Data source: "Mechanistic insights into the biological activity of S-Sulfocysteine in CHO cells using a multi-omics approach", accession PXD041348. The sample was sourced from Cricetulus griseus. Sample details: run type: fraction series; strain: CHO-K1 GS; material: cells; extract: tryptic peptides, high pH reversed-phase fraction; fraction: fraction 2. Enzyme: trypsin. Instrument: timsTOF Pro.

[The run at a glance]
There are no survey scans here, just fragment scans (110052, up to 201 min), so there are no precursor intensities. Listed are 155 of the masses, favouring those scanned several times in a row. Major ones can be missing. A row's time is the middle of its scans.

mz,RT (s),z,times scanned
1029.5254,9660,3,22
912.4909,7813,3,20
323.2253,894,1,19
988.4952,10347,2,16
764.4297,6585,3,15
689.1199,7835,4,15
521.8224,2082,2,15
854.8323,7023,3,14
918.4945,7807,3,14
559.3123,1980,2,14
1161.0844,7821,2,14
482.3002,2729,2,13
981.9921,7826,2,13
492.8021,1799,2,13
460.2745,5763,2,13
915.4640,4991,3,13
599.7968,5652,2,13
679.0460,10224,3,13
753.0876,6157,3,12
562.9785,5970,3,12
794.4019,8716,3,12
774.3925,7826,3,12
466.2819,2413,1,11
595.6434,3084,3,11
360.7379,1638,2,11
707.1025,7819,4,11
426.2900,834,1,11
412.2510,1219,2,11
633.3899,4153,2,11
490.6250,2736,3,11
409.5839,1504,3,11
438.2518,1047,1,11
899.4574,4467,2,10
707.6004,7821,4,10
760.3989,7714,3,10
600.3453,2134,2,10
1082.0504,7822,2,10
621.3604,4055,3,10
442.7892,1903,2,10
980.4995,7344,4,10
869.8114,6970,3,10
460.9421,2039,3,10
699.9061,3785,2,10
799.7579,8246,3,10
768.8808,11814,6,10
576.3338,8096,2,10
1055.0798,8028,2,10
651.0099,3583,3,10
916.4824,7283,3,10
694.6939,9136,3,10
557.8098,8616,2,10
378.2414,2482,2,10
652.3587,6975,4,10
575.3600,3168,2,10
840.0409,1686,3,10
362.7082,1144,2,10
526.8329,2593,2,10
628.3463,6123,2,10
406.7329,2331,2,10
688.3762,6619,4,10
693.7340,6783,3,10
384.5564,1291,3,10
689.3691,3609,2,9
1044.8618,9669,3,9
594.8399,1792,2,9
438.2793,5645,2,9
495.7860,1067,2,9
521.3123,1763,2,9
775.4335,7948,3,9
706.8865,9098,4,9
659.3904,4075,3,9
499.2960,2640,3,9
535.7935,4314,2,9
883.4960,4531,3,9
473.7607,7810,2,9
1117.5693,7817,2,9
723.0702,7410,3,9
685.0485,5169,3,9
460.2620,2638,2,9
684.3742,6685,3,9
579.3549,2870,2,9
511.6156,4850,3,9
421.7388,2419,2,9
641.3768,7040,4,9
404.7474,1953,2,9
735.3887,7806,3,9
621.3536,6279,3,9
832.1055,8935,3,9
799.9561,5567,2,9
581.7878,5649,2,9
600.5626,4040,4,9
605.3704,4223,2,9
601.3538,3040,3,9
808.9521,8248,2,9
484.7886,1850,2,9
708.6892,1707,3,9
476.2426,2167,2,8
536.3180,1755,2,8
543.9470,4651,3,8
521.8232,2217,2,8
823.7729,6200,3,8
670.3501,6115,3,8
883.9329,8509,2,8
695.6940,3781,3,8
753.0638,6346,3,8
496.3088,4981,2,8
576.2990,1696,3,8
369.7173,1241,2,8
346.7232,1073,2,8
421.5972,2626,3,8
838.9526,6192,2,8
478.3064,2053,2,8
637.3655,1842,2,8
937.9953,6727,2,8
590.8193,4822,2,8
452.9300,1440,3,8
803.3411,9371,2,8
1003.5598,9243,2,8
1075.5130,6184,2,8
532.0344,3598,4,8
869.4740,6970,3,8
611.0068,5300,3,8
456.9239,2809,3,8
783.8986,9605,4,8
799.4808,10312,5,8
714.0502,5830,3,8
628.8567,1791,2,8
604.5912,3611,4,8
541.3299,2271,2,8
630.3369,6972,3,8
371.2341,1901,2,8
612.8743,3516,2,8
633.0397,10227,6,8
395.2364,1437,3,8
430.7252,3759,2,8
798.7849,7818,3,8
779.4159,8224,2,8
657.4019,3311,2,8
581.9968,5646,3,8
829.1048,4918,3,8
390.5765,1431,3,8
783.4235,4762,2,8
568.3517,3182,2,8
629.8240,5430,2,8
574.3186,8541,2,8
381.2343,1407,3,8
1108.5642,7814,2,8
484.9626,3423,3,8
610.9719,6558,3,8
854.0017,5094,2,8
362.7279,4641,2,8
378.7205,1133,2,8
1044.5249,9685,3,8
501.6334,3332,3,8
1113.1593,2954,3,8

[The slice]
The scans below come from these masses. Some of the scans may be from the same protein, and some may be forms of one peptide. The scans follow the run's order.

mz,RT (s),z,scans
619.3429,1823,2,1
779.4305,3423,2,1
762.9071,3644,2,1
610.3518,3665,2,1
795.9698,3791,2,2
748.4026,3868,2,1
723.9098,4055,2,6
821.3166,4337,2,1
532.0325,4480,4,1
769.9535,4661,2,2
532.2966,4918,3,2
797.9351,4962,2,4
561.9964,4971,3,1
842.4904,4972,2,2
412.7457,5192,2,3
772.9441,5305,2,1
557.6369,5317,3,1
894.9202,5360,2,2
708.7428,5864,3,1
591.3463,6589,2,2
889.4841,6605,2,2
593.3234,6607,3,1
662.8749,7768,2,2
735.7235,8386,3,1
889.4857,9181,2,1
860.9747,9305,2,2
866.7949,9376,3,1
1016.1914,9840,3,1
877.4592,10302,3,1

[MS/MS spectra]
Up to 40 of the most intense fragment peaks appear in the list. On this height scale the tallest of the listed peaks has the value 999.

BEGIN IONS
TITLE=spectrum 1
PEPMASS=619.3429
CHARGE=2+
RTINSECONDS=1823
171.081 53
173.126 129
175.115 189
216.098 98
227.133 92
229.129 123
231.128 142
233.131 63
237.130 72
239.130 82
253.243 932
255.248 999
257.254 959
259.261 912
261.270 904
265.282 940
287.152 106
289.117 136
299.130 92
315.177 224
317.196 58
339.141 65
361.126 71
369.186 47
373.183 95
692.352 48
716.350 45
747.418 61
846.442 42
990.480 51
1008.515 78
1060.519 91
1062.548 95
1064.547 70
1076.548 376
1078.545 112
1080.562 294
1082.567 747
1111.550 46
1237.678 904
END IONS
Possible peptides:
1) [+304.2071]-SISQQSGAR (toss-up)
Protein: Far upstream element-binding protein 1 (H671_1g1605, A0A098KXA8), if the peptide is right
Peak annotations:
229.129: y2-NH3+
373.183: y4-NH3+
846.442: y8+
1237.678: precursor+

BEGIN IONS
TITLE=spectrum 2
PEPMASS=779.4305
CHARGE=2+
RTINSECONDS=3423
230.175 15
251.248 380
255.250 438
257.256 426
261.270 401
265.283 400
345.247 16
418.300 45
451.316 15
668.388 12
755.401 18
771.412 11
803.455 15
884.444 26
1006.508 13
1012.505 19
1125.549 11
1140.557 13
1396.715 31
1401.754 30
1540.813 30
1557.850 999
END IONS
Possible peptides:
1) [+304.2071]-IQQESGC[+57.0215]K[+304.2071] (very likely)
Protein: Far upstream element-binding protein 1 (H671_1g1605, A0A098KXA8)
Peak annotations:
418.300: b1+
451.316: y1+
755.401: y4+
803.455: b4+
884.444: y5+
1012.505: y6+
1140.557: y7+
1557.850: precursor+

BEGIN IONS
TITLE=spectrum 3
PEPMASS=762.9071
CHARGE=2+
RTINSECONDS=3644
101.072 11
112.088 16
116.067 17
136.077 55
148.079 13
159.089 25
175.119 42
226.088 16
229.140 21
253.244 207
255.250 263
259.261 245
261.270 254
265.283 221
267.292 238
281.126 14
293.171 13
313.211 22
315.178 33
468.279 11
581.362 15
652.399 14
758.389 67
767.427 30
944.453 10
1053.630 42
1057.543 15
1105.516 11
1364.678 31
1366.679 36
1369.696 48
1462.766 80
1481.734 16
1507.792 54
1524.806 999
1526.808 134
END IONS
Possible peptides:
1) [+304.2071]-YLADQNNQVR (very likely)
Protein: Serine/threonine-protein phosphatase 4 regulatory subunit 1 (Ppp4r1, A0A9J7F865)
Peak annotations:
101.072: Imm-Q
112.088: Imm-R-NH3
136.077: Imm-Y
175.119: y1+
468.279: b1+
581.362: b2+
652.399: b3+
758.389: y6+
767.427: b4+
944.453: y8+
1057.543: y9+
1524.806: precursor+

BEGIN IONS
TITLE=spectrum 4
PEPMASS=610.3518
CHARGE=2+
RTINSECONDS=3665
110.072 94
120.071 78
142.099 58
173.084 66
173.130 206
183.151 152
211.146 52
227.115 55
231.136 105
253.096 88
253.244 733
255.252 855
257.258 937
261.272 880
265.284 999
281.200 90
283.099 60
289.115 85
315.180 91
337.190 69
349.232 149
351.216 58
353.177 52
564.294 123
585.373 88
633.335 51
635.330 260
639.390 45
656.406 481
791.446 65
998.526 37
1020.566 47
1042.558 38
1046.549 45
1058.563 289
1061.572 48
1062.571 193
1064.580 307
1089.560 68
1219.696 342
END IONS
Possible peptides:
1) [+304.2071]-SGDAPITVR (very likely)
Protein: Sidoreflexin (Sfxn3, G3IDB0)
Peak annotations:
564.294: b3+
585.373: y5+
635.330: b4+
639.390: y6-NH3+
656.406: y6+
1219.696: precursor+

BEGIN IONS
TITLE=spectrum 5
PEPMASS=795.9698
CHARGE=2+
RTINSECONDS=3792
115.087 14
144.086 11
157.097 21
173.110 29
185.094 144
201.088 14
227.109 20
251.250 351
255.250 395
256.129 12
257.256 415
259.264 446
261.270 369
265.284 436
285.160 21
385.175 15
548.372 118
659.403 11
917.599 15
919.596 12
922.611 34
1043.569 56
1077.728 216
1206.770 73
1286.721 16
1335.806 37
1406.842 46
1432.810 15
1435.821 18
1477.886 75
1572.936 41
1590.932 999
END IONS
Possible peptides:
1) [+42.0106]-AAAEEPK[+304.2071]PK[+304.2071] (near certain)
Protein: Adenosine kinase (ADK, P55262)
Peak annotations:
157.097: a2+
185.094: b2+
256.129: b3+
385.175: b4+
548.372: y2+
659.403: y6-H2O++
1043.569: b7+
1077.728: y4+
1206.770: y5+
1335.806: y6+
1406.842: y7+
1477.886: y8+
1590.932: precursor+

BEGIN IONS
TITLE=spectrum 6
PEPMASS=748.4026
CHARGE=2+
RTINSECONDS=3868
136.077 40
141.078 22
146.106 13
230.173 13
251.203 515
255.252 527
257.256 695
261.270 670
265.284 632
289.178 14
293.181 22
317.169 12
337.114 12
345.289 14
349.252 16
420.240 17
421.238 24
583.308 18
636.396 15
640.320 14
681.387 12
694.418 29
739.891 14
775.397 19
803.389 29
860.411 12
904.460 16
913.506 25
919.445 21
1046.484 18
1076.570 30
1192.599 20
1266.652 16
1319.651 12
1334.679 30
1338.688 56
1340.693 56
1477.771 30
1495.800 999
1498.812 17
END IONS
Possible peptides:
1) [+304.2071]-DYGYGGQK[+304.2071] (likely)
Protein: Far upstream element-binding protein 1 (H671_1g1605, A0A098KXA8), if the peptide is right
Peak annotations:
136.077: Imm-Y
420.240: b1+
583.308: b2+
636.396: y3+
640.320: b3+
739.891: precursor-NH3++
775.397: a4+
803.389: b4+
860.411: b5+
913.506: y6+
1076.570: y7+
1495.800: precursor+

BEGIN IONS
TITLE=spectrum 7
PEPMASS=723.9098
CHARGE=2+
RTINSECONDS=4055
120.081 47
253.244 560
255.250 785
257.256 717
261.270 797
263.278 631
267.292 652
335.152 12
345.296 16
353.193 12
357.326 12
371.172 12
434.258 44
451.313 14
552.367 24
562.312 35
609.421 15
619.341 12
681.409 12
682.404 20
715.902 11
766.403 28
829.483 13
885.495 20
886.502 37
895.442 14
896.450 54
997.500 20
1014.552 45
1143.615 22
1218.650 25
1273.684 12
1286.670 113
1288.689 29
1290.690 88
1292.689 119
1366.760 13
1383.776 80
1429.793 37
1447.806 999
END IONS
Possible peptides:
1) [+304.2071]-EQGFETK[+304.2071] (very likely)
Protein: Adenosine kinase (ADK, P55262)
Peak annotations:
120.081: Imm-F
434.258: b1+
451.313: y1+
552.367: y2+
562.312: b2+
619.341: b3+
681.409: y3+
766.403: b4+
885.495: y5+
895.442: b5+

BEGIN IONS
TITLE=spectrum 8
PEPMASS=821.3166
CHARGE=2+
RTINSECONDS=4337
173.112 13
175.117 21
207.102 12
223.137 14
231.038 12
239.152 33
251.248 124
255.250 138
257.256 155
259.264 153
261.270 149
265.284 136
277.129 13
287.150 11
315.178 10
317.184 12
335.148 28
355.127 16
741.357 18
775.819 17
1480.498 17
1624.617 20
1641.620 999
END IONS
Possible peptides:
1) [+304.2071]-FC[+57.0215]EMC[+57.0215]C[+57.0215]DC[+57.0215]R (very likely)
Protein: Serine/threonine-protein phosphatase 4 regulatory subunit 1 (Ppp4r1, A0A9J7F865)
Peak annotations:
175.117: y1+
335.148: y2+
741.357: b3+
1641.620: precursor+

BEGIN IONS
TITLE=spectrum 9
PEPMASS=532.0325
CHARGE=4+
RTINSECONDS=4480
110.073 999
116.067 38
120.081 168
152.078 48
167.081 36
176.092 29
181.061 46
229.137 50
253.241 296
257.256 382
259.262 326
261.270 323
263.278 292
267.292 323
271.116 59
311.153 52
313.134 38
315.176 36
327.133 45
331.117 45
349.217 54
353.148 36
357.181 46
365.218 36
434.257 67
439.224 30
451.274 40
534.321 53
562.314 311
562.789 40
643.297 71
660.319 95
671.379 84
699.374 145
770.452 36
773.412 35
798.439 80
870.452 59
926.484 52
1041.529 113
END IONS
Possible peptides:
1) [+304.2071]-EQHVQDTIPINSHFR (near certain)
Protein: Inositol polyphosphate 5-phosphatase OCRL (Ocrl, A0A8C2M2J4)
Peak annotations:
110.073: Imm-H
120.081: Imm-F
434.257: b1+
534.321: a2+
562.314: b2+
562.789: b7-H2O++
643.297: y5-NH3+
660.319: y5+
671.379: a3+
699.374: b3+
773.412: y6+
798.439: b4+
870.452: y7+
926.484: b5+
1041.529: b6+

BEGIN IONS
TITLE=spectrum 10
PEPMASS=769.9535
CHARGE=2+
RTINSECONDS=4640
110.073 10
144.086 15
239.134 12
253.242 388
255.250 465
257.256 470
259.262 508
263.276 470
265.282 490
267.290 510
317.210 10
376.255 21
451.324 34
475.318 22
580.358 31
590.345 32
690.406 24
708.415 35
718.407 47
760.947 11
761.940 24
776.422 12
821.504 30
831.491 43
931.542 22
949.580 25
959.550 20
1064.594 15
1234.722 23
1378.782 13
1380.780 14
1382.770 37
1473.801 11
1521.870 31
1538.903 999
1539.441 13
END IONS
Possible peptides:
1) [+304.2071]-AVDQLQEK[+304.2071] (very likely)
Protein: Pleckstrin homology-like domain family B member 1 (Phldb1, A0A8C2N012)
Peak annotations:
376.255: b1+
451.324: y1+
475.318: b2+
580.358: y2+
590.345: b3+
690.406: y3-H2O+
708.415: y3+
718.407: b4+
760.947: precursor-H2O++
821.504: y4+
831.491: b5+
931.542: y5-H2O+
949.580: y5+
959.550: b6+
1064.594: y6+
1538.903: precursor+

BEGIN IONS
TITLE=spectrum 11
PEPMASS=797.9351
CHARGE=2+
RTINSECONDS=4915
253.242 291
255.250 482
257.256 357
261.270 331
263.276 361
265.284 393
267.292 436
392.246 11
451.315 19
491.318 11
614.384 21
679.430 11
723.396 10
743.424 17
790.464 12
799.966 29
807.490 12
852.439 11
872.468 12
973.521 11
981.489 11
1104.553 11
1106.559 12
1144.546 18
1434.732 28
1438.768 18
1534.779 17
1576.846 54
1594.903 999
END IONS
Possible peptides:
1) [+304.2071]-SVMTEEYK[+304.2071] (very likely)
Protein: Far upstream element-binding protein 1 (H671_1g1605, A0A098KXA8)
Peak annotations:
392.246: b1+
451.315: y1+
491.318: b2+
614.384: y2+
723.396: b4+
743.424: y3+
852.439: b5+
872.468: y4+
973.521: y5+
981.489: b6+
1104.553: y6+
1144.546: b7+

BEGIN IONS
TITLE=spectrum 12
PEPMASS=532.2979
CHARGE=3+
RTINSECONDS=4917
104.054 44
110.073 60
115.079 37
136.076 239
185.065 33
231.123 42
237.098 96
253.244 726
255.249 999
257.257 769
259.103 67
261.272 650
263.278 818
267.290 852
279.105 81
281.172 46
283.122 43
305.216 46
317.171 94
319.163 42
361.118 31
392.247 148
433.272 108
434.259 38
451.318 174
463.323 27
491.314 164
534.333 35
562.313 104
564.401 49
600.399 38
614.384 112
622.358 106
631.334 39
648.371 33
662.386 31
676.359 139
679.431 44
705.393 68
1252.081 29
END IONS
Same neutral mass as scan 11, at another charge and at about the same time. Shared peaks include scan 11's b1+, b2+, y1+ and y2+.
Possible peptides:
1) [+304.2071]-SVMTEEYK[+304.2071] (very likely)
Protein: Far upstream element-binding protein 1 (H671_1g1605, A0A098KXA8)
Peak annotations:
104.054: Imm-M
136.076: Imm-Y
305.216: intact tag
392.247: b1+
451.318: y1+
463.323: a2+
491.314: b2+
614.384: y2+
622.358: b3+
705.393: b4-H2O+

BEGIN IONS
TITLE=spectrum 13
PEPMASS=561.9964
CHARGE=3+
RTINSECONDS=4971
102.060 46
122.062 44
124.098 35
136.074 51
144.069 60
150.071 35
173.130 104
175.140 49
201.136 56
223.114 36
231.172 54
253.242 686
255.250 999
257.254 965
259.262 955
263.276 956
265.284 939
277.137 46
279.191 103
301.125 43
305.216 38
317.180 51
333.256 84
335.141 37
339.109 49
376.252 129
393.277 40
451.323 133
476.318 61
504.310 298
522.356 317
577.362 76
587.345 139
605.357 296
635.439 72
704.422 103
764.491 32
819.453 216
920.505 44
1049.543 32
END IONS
Possible peptides:
1) [+304.2071]-AQTVDTEIAK[+304.2071] (near certain)
Protein: Serine/threonine-protein phosphatase 4 regulatory subunit 1 (Ppp4r1, A0A9J7F865)
Peak annotations:
305.216: intact tag
376.252: b1+
451.323: y1+
476.318: a2+
504.310: b2+
522.356: y2+
577.362: a3+
587.345: b3-H2O+
605.357: b3+
635.439: y3+
704.422: b4+
764.491: y4+
819.453: b5+
920.505: b6+
1049.543: b7+

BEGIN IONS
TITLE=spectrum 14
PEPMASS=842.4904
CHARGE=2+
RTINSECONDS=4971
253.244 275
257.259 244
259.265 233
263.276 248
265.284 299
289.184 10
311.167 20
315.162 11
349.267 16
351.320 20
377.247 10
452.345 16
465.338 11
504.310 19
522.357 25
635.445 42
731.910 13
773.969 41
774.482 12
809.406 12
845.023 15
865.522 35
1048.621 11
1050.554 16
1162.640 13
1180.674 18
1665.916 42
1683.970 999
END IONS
Same neutral mass as scan 13, at another charge and at about the same time. Recurring here: scan 13's b2+, y2+ and y3+.
Possible peptides:
1) [+304.2071]-AQTVDTEIAK[+304.2071] (very likely)
Protein: Serine/threonine-protein phosphatase 4 regulatory subunit 1 (Ppp4r1, A0A9J7F865)
Peak annotations:
504.310: b2+
522.357: y2+
635.445: y3+
865.522: y5+
1162.640: b8+
1180.674: y8+
1683.970: precursor+

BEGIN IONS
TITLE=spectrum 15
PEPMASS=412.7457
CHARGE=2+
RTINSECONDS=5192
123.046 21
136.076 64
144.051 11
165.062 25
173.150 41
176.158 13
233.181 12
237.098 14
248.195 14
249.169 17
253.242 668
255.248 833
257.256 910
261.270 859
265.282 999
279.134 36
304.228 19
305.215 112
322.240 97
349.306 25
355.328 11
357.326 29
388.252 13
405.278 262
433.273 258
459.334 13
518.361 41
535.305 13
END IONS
Possible peptides: unidentified

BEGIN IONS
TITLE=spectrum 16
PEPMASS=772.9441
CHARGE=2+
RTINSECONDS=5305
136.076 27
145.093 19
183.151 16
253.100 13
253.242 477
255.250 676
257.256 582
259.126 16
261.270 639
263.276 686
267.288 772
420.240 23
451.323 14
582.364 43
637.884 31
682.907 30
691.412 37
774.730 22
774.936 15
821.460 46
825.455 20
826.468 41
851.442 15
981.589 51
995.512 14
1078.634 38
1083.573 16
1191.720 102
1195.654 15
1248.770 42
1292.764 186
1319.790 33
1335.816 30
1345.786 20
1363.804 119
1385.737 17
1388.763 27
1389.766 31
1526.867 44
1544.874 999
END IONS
Possible peptides:
1) [+304.2071]-DK[+304.2071]EPLTAY (likely)
Protein: Multiple inositol polyphosphate phosphatase 1 (H671_3g11297, A0A061I9C8), if the peptide is right
Peak annotations:
136.076: Imm-Y
420.240: b1+
637.884: b6-H2O++
981.589: b3+
1078.634: b4+
1191.720: b5+
1292.764: b6+
1335.816: a7+
1345.786: b7-H2O+
1363.804: b7+
1544.874: precursor+

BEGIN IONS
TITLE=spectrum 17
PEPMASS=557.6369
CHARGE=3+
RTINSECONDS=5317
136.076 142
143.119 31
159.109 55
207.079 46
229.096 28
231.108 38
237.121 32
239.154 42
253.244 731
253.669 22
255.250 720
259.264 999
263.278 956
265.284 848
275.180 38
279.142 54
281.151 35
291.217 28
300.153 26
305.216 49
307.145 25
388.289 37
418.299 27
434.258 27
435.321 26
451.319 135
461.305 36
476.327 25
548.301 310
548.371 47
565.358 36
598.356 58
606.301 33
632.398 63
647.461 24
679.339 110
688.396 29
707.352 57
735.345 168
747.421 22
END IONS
Possible peptides:
1) [+304.2071]-AGDMLEDSPK[+304.2071] (very likely)
Protein: Heparin binding growth factor (Hdgf, A0A8C2LZG3)
Peak annotations:
305.216: intact tag
451.319: y1+
548.301: b3+
548.371: y2+
679.339: b4+

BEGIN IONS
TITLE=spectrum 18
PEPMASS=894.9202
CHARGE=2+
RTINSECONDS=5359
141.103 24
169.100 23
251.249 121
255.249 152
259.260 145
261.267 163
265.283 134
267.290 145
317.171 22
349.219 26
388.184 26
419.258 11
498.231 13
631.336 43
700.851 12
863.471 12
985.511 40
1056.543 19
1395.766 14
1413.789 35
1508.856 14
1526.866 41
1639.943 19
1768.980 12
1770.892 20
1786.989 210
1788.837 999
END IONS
Possible peptides:
1) [+304.2071]-MEQAVENFNC[+57.0215]SR (toss-up)
Protein: ATPase family AAA domain-containing protein 2 (LOC100756717, A0A9J7GL84), if the peptide is right
Peak annotations:
863.471: b5+
1788.837: precursor+

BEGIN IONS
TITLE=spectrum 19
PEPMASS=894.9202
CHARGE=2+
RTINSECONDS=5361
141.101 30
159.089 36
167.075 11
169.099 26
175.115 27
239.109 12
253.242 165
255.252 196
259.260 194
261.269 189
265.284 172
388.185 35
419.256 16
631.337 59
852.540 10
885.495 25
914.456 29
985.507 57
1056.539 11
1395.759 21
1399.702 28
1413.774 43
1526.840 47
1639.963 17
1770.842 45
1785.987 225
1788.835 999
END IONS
Possible peptides:
1) [+304.2071]-MEQAVENFNC[+57.0215]SR (toss-up)
Protein: ATPase family AAA domain-containing protein 2 (LOC100756717, A0A9J7GL84), if the peptide is right
Peak annotations:
1788.835: precursor+

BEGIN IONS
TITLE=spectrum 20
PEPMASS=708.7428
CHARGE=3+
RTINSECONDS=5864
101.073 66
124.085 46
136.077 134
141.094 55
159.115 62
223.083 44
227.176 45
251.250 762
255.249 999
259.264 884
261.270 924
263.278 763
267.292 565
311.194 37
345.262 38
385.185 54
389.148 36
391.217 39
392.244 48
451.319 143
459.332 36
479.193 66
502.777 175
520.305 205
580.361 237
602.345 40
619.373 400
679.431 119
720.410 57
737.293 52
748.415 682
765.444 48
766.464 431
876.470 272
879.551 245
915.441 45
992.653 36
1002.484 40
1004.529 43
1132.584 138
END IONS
Possible peptides:
1) [+304.2071]-SQVEQQQLISVEK[+304.2071] (near certain)
Protein: ATPase family AAA domain-containing protein 2 (LOC100756717, A0A9J7GL84)
Peak annotations:
385.185: internal QQQ
392.244: b1+
451.319: y1+
520.305: b2+
580.361: y2+
602.345: b3-NH3+
619.373: b3+
679.431: y3+
748.415: b4+
766.464: y4+
876.470: b5+
879.551: y5+
1004.529: b6+
1132.584: b7+

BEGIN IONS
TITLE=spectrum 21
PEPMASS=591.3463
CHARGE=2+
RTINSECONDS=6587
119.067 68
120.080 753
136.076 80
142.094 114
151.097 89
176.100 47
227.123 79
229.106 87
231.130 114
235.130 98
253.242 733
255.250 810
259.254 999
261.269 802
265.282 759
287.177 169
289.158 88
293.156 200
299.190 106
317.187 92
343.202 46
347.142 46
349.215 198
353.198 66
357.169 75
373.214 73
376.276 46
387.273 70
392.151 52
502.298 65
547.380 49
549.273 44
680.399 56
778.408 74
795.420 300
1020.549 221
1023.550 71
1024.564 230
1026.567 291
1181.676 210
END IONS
Possible peptides:
1) [+304.2071]-VFEDIVR (very likely)
Protein: Inositol polyphosphate 5-phosphatase OCRL (Ocrl, A0A8C2M2J4)
Peak annotations:
120.080: Imm-F
387.273: y3+
502.298: y4+
680.399: b3+
778.408: y6+
795.420: b4+
1181.676: precursor+

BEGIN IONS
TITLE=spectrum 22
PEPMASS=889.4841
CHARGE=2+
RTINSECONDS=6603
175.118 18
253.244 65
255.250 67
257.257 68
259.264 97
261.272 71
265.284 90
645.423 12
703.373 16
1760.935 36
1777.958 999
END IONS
Possible peptides:
1) [+304.2071]-NLLLSDDQLEASR (very likely)
Protein: Sidoreflexin (Sfxn3, G3IDB0)
Peak annotations:
175.118: y1+
645.423: b3+
703.373: y6+
1777.958: precursor+

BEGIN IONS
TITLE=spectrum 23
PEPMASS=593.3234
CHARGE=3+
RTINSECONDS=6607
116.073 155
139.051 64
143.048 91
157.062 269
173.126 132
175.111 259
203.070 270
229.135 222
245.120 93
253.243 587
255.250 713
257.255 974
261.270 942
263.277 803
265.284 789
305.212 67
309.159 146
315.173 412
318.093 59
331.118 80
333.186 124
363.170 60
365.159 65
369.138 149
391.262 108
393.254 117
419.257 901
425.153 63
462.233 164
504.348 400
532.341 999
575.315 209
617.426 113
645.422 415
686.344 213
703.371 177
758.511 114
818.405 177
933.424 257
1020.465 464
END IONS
Possible peptides:
1) [+304.2071]-NLLLSDDQLEASR (near certain)
Protein: Sidoreflexin (Sfxn3, G3IDB0)
Peak annotations:
245.120: y2-NH3+
305.212: intact tag
315.173: y3-H2O+
318.093: internal SDD
333.186: y3+
391.262: a1+
419.257: b1+
462.233: y4+
504.348: a2+
532.341: b2+
575.315: y5+
617.426: a3+
645.422: b3+
686.344: y6-NH3+
703.371: y6+
758.511: b4+
818.405: y7+
933.424: y8+
1020.465: y9+

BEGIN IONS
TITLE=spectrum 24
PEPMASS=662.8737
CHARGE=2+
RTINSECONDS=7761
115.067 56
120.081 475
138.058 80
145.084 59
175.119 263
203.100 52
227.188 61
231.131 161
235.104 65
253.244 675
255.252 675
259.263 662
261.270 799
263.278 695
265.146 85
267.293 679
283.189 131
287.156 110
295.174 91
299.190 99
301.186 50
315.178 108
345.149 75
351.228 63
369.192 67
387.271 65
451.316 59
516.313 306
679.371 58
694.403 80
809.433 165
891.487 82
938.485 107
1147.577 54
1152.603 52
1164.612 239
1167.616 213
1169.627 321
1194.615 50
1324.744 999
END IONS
Possible peptides:
1) [+304.2071]-ELFDELVR (near certain)
Protein: Adenosine kinase (ADK, P55262)
Peak annotations:
120.081: Imm-F
175.119: y1+
387.271: y3+
516.313: y4+
694.403: b3+
809.433: b4+
891.487: y7+
938.485: b5+
1324.744: precursor+

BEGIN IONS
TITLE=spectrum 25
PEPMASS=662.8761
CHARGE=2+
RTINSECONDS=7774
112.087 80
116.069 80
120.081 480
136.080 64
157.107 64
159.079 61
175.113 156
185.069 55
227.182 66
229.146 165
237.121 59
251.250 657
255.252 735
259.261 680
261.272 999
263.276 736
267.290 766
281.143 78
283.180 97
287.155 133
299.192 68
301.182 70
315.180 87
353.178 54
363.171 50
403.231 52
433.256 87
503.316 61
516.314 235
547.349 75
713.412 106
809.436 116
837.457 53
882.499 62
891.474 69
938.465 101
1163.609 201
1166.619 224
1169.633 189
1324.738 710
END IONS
The same precursor as scan 24 and at about the same time. The peaks in common include that scan's b4+, b5+ and y4+.
Possible peptides:
1) [+304.2071]-ELFDELVR (very likely)
Protein: Adenosine kinase (ADK, P55262)
Peak annotations:
112.087: Imm-R-NH3
120.081: Imm-F
157.107: y1-H2O+
516.314: y4+
547.349: b2+
809.436: b4+
938.465: b5+
1324.738: precursor+

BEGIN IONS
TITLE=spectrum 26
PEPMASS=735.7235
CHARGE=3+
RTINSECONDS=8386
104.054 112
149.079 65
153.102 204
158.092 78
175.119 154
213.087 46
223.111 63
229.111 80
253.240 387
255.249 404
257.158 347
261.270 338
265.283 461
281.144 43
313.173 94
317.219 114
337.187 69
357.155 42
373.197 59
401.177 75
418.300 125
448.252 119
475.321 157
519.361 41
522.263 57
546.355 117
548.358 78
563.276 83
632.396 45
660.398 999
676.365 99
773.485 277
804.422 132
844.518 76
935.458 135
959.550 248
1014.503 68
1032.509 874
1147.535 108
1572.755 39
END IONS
Possible peptides:
1) [+304.2071]-IGANLADVDPMQLDSSVR (near certain)
Protein: ATPase family AAA domain-containing protein 2 (LOC100756717, A0A9J7GL84)
Peak annotations:
104.054: Imm-M
158.092: y1-NH3+
175.119: y1+
213.087: internal DP
257.158: y2-NH3+
418.300: b1+
448.252: y4+
475.321: b2+
546.355: b3+
563.276: y5+
660.398: b4+
676.365: y6+
773.485: b5+
804.422: y7+
844.518: b6+
935.458: y8+
959.550: b7+
1014.503: y9-H2O+
1032.509: y9+
1147.535: y10+

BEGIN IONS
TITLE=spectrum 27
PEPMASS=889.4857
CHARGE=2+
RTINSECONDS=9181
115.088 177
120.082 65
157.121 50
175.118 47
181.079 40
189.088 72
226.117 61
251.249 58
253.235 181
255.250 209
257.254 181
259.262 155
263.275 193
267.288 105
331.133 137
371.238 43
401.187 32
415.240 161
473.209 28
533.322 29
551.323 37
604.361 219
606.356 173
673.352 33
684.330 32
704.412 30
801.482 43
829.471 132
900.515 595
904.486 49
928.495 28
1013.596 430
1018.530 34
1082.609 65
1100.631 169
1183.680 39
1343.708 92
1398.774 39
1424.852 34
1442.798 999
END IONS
Possible peptides:
1) [+304.2071]-VEAPQALSENVLFG (near certain)
Protein: Adenosine kinase (ADK, P55262)
Peak annotations:
120.082: Imm-F
226.117: internal PQ
533.322: b2+
604.361: b3+
801.482: a5+
829.471: b5+
900.515: b6+
1013.596: b7+
1082.609: b8-H2O+
1100.631: b8+
1343.708: b10+
1442.798: b11+

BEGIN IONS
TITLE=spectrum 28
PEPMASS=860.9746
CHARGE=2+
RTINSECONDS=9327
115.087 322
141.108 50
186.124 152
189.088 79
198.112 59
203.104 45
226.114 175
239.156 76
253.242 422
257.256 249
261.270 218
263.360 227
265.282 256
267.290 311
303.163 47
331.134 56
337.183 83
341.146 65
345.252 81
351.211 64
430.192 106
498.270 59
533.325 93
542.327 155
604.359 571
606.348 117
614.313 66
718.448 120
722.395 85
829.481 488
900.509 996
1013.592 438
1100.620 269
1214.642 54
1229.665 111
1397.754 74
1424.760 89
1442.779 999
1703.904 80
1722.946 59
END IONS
Compared with scan 27, the neutral mass is about 57.02 Da lighter. Shared peaks include scan 27's b2+, b3+, b6+, b7+, b8+ and b11+.
Possible peptides:
1) [+304.2071]-VEAPQALSENVLF (near certain)
Protein: Adenosine kinase (ADK, P55262)
Peak annotations:
430.192: internal SENV
533.325: b2+
604.359: b3+
900.509: b6+
1013.592: b7+
1100.620: b8+
1229.665: b9+
1424.760: b11-H2O+
1442.779: b11+

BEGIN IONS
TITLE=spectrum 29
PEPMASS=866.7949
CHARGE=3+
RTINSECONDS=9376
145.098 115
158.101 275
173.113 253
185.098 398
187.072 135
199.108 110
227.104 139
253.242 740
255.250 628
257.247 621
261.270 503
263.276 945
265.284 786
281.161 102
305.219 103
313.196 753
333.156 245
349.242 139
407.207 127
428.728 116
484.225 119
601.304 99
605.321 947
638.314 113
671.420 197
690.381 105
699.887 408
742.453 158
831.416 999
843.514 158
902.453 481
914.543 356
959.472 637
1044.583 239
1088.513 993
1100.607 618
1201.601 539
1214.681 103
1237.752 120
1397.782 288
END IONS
Possible peptides:
1) [+304.2071]-ADGGPEAGELPSIGEATAALALAGR (very likely)
Protein: Pleckstrin homology-like domain family B member 1 (Phldb1, A0A8C2N012)
Peak annotations:
187.072: internal GE
199.108: internal PE-CO
227.104: internal PE
605.321: b4+
671.420: y7+
690.381: y15-H2O++
742.453: y8+
831.416: b6+
843.514: y9+
902.453: b7+
914.543: y10+
959.472: b8+
1088.513: b9+
1100.607: y12+
1201.601: b10+
1397.782: y15+

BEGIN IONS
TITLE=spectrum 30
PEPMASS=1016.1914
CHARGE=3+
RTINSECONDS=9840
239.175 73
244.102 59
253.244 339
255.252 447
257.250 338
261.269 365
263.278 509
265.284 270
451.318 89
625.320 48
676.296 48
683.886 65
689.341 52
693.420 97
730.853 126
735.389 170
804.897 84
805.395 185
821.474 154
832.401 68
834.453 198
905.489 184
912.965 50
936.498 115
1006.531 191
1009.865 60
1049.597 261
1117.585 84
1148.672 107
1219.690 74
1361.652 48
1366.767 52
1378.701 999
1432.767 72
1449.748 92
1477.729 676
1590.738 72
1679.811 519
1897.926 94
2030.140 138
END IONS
Possible peptides:
1) [+304.2071]-DDTVVATENEVMAFAVLDQNQK[+304.2071] selected as M+1 (near certain)
Protein: Adenosine kinase (ADK, P55262)
Peak annotations:
451.318: y1+
683.886: y9++
693.420: y3+
735.389: b4+
821.474: y4+
834.453: b5+
905.489: b6+
936.498: y5+
1006.531: b7+
1009.865: precursor-H2O+++
1049.597: y6+
1117.585: b8-H2O+
1148.672: y7+
1219.690: y8+
1361.652: b10-NH3+
1366.767: y9+
1477.729: b11+
1590.738: b12-H2O+
1679.811: b13+
1897.926: b15+

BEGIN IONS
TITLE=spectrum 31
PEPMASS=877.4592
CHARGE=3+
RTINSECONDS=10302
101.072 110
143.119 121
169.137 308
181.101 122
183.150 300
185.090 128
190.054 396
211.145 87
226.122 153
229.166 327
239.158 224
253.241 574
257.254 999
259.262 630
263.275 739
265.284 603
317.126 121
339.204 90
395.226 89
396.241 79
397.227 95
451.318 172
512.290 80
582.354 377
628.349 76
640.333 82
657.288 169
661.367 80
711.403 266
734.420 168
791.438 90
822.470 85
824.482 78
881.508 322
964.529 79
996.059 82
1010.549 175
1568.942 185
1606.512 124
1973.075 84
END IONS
Possible peptides:
1) [+42.0106]-M[+15.9949]EPQLPVGAQPLAMVEGLEMK[+304.2071] (very likely)
Protein: Inositol polyphosphate 5-phosphatase OCRL (Ocrl, A0A8C2M2J4)
Peak annotations:
101.072: Imm-Q
190.054: b1+
339.204: internal PQL
451.318: y1+
512.290: internal PLAMV
582.354: y2+
657.288: b5+
711.403: y3+
824.482: y4+
881.508: y5+
1010.549: y6+

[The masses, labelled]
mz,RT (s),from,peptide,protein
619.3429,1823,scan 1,[+304.2071]-SISQQSGAR (uncertain),"Far upstream element-binding protein 1 (A0A098KXA8), if the peptide is right"
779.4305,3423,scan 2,[+304.2071]-IQQESGC[+57.0215]K[+304.2071],Far upstream element-binding protein 1 (A0A098KXA8)
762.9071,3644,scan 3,[+304.2071]-YLADQNNQVR,Ppp4r1
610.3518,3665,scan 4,[+304.2071]-SGDAPITVR,Sfxn3
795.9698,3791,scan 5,[+42.0106]-AAAEEPK[+304.2071]PK[+304.2071],ADK
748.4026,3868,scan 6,[+304.2071]-DYGYGGQK[+304.2071] (uncertain),"Far upstream element-binding protein 1 (A0A098KXA8), if the peptide is right"
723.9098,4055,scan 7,[+304.2071]-EQGFETK[+304.2071],ADK
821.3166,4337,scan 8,[+304.2071]-FC[+57.0215]EMC[+57.0215]C[+57.0215]DC[+57.0215]R,Ppp4r1
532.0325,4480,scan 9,[+304.2071]-EQHVQDTIPINSHFR,Ocrl
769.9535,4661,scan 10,[+304.2071]-AVDQLQEK[+304.2071],Phldb1
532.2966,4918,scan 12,[+304.2071]-SVMTEEYK[+304.2071],Far upstream element-binding protein 1 (A0A098KXA8)
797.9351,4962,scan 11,[+304.2071]-SVMTEEYK[+304.2071],Far upstream element-binding protein 1 (A0A098KXA8)
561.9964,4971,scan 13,[+304.2071]-AQTVDTEIAK[+304.2071],Ppp4r1
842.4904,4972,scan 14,[+304.2071]-AQTVDTEIAK[+304.2071],Ppp4r1
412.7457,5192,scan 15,not assigned,-
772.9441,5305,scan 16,[+304.2071]-DK[+304.2071]EPLTAY (uncertain),"Multiple inositol polyphosphate phosphatase 1 (A0A061I9C8), if the peptide is right"
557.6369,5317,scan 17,[+304.2071]-AGDMLEDSPK[+304.2071],Hdgf
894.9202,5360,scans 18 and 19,[+304.2071]-MEQAVENFNC[+57.0215]SR (uncertain),"ATPase family AAA domain-containing protein 2 (A0A9J7GL84), if the peptide is right"
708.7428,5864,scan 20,[+304.2071]-SQVEQQQLISVEK[+304.2071],ATPase family AAA domain-containing protein 2 (A0A9J7GL84)
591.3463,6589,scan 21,[+304.2071]-VFEDIVR,Ocrl
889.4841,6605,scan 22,[+304.2071]-NLLLSDDQLEASR,Sfxn3
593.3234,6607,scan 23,[+304.2071]-NLLLSDDQLEASR,Sfxn3
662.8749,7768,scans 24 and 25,[+304.2071]-ELFDELVR,ADK
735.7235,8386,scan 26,[+304.2071]-IGANLADVDPMQLDSSVR,ATPase family AAA domain-containing protein 2 (A0A9J7GL84)
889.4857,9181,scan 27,[+304.2071]-VEAPQALSENVLFG,ADK
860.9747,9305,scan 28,[+304.2071]-VEAPQALSENVLF,ADK
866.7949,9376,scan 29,[+304.2071]-ADGGPEAGELPSIGEATAALALAGR,Phldb1
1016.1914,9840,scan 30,[+304.2071]-DDTVVATENEVMAFAVLDQNQK[+304.2071] selected as M+1,ADK
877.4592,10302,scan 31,[+42.0106]-M[+15.9949]EPQLPVGAQPLAMVEGLEMK[+304.2071],Ocrl

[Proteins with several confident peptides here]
- Scans 2, 11 and 12: 2 peptides of Far upstream element-binding protein 1 (H671_1g1605, A0A098KXA8). These scans cover residues 97-104 and 124-131 of its 688 residues. Scans 1 and 6 may belong here too.
- Scans 3, 8, 13 and 14: 3 peptides of Serine/threonine-protein phosphatase 4 regulatory subunit 1 (Ppp4r1, A0A9J7F865). These scans cover residues 139-148, 217-225 and 629-638 of its 945 residues.
- Scans 4, 22 and 23: 2 peptides of Sidoreflexin (Sfxn3, G3IDB0). These scans cover residues 35-47 and 136-144 of its 321 residues.
- Scans 5, 7, 24, 25, 27, 28 and 30: 6 peptides of Adenosine kinase (ADK, P55262). These scans cover residues 2-10, 14-27, 63-70, 249-255 and 285-306 of its 361 residues.
- Scans 9, 21 and 31: 3 peptides of Inositol polyphosphate 5-phosphatase OCRL (Ocrl, A0A8C2M2J4). These scans cover residues 1-21, 49-63 and 545-551 of its 900 residues.
- Scans 10 and 29: 2 peptides of Pleckstrin homology-like domain family B member 1 (Phldb1, A0A8C2N012). These scans cover residues 628-652 and 776-783 of its 1449 residues.
- Scans 20 and 26: 2 peptides of ATPase family AAA domain-containing protein 2 (LOC100756717, A0A9J7GL84). These scans cover residues 394-411 and 1290-1302 of its 1379 residues. Scans 18 and 19 may belong here too.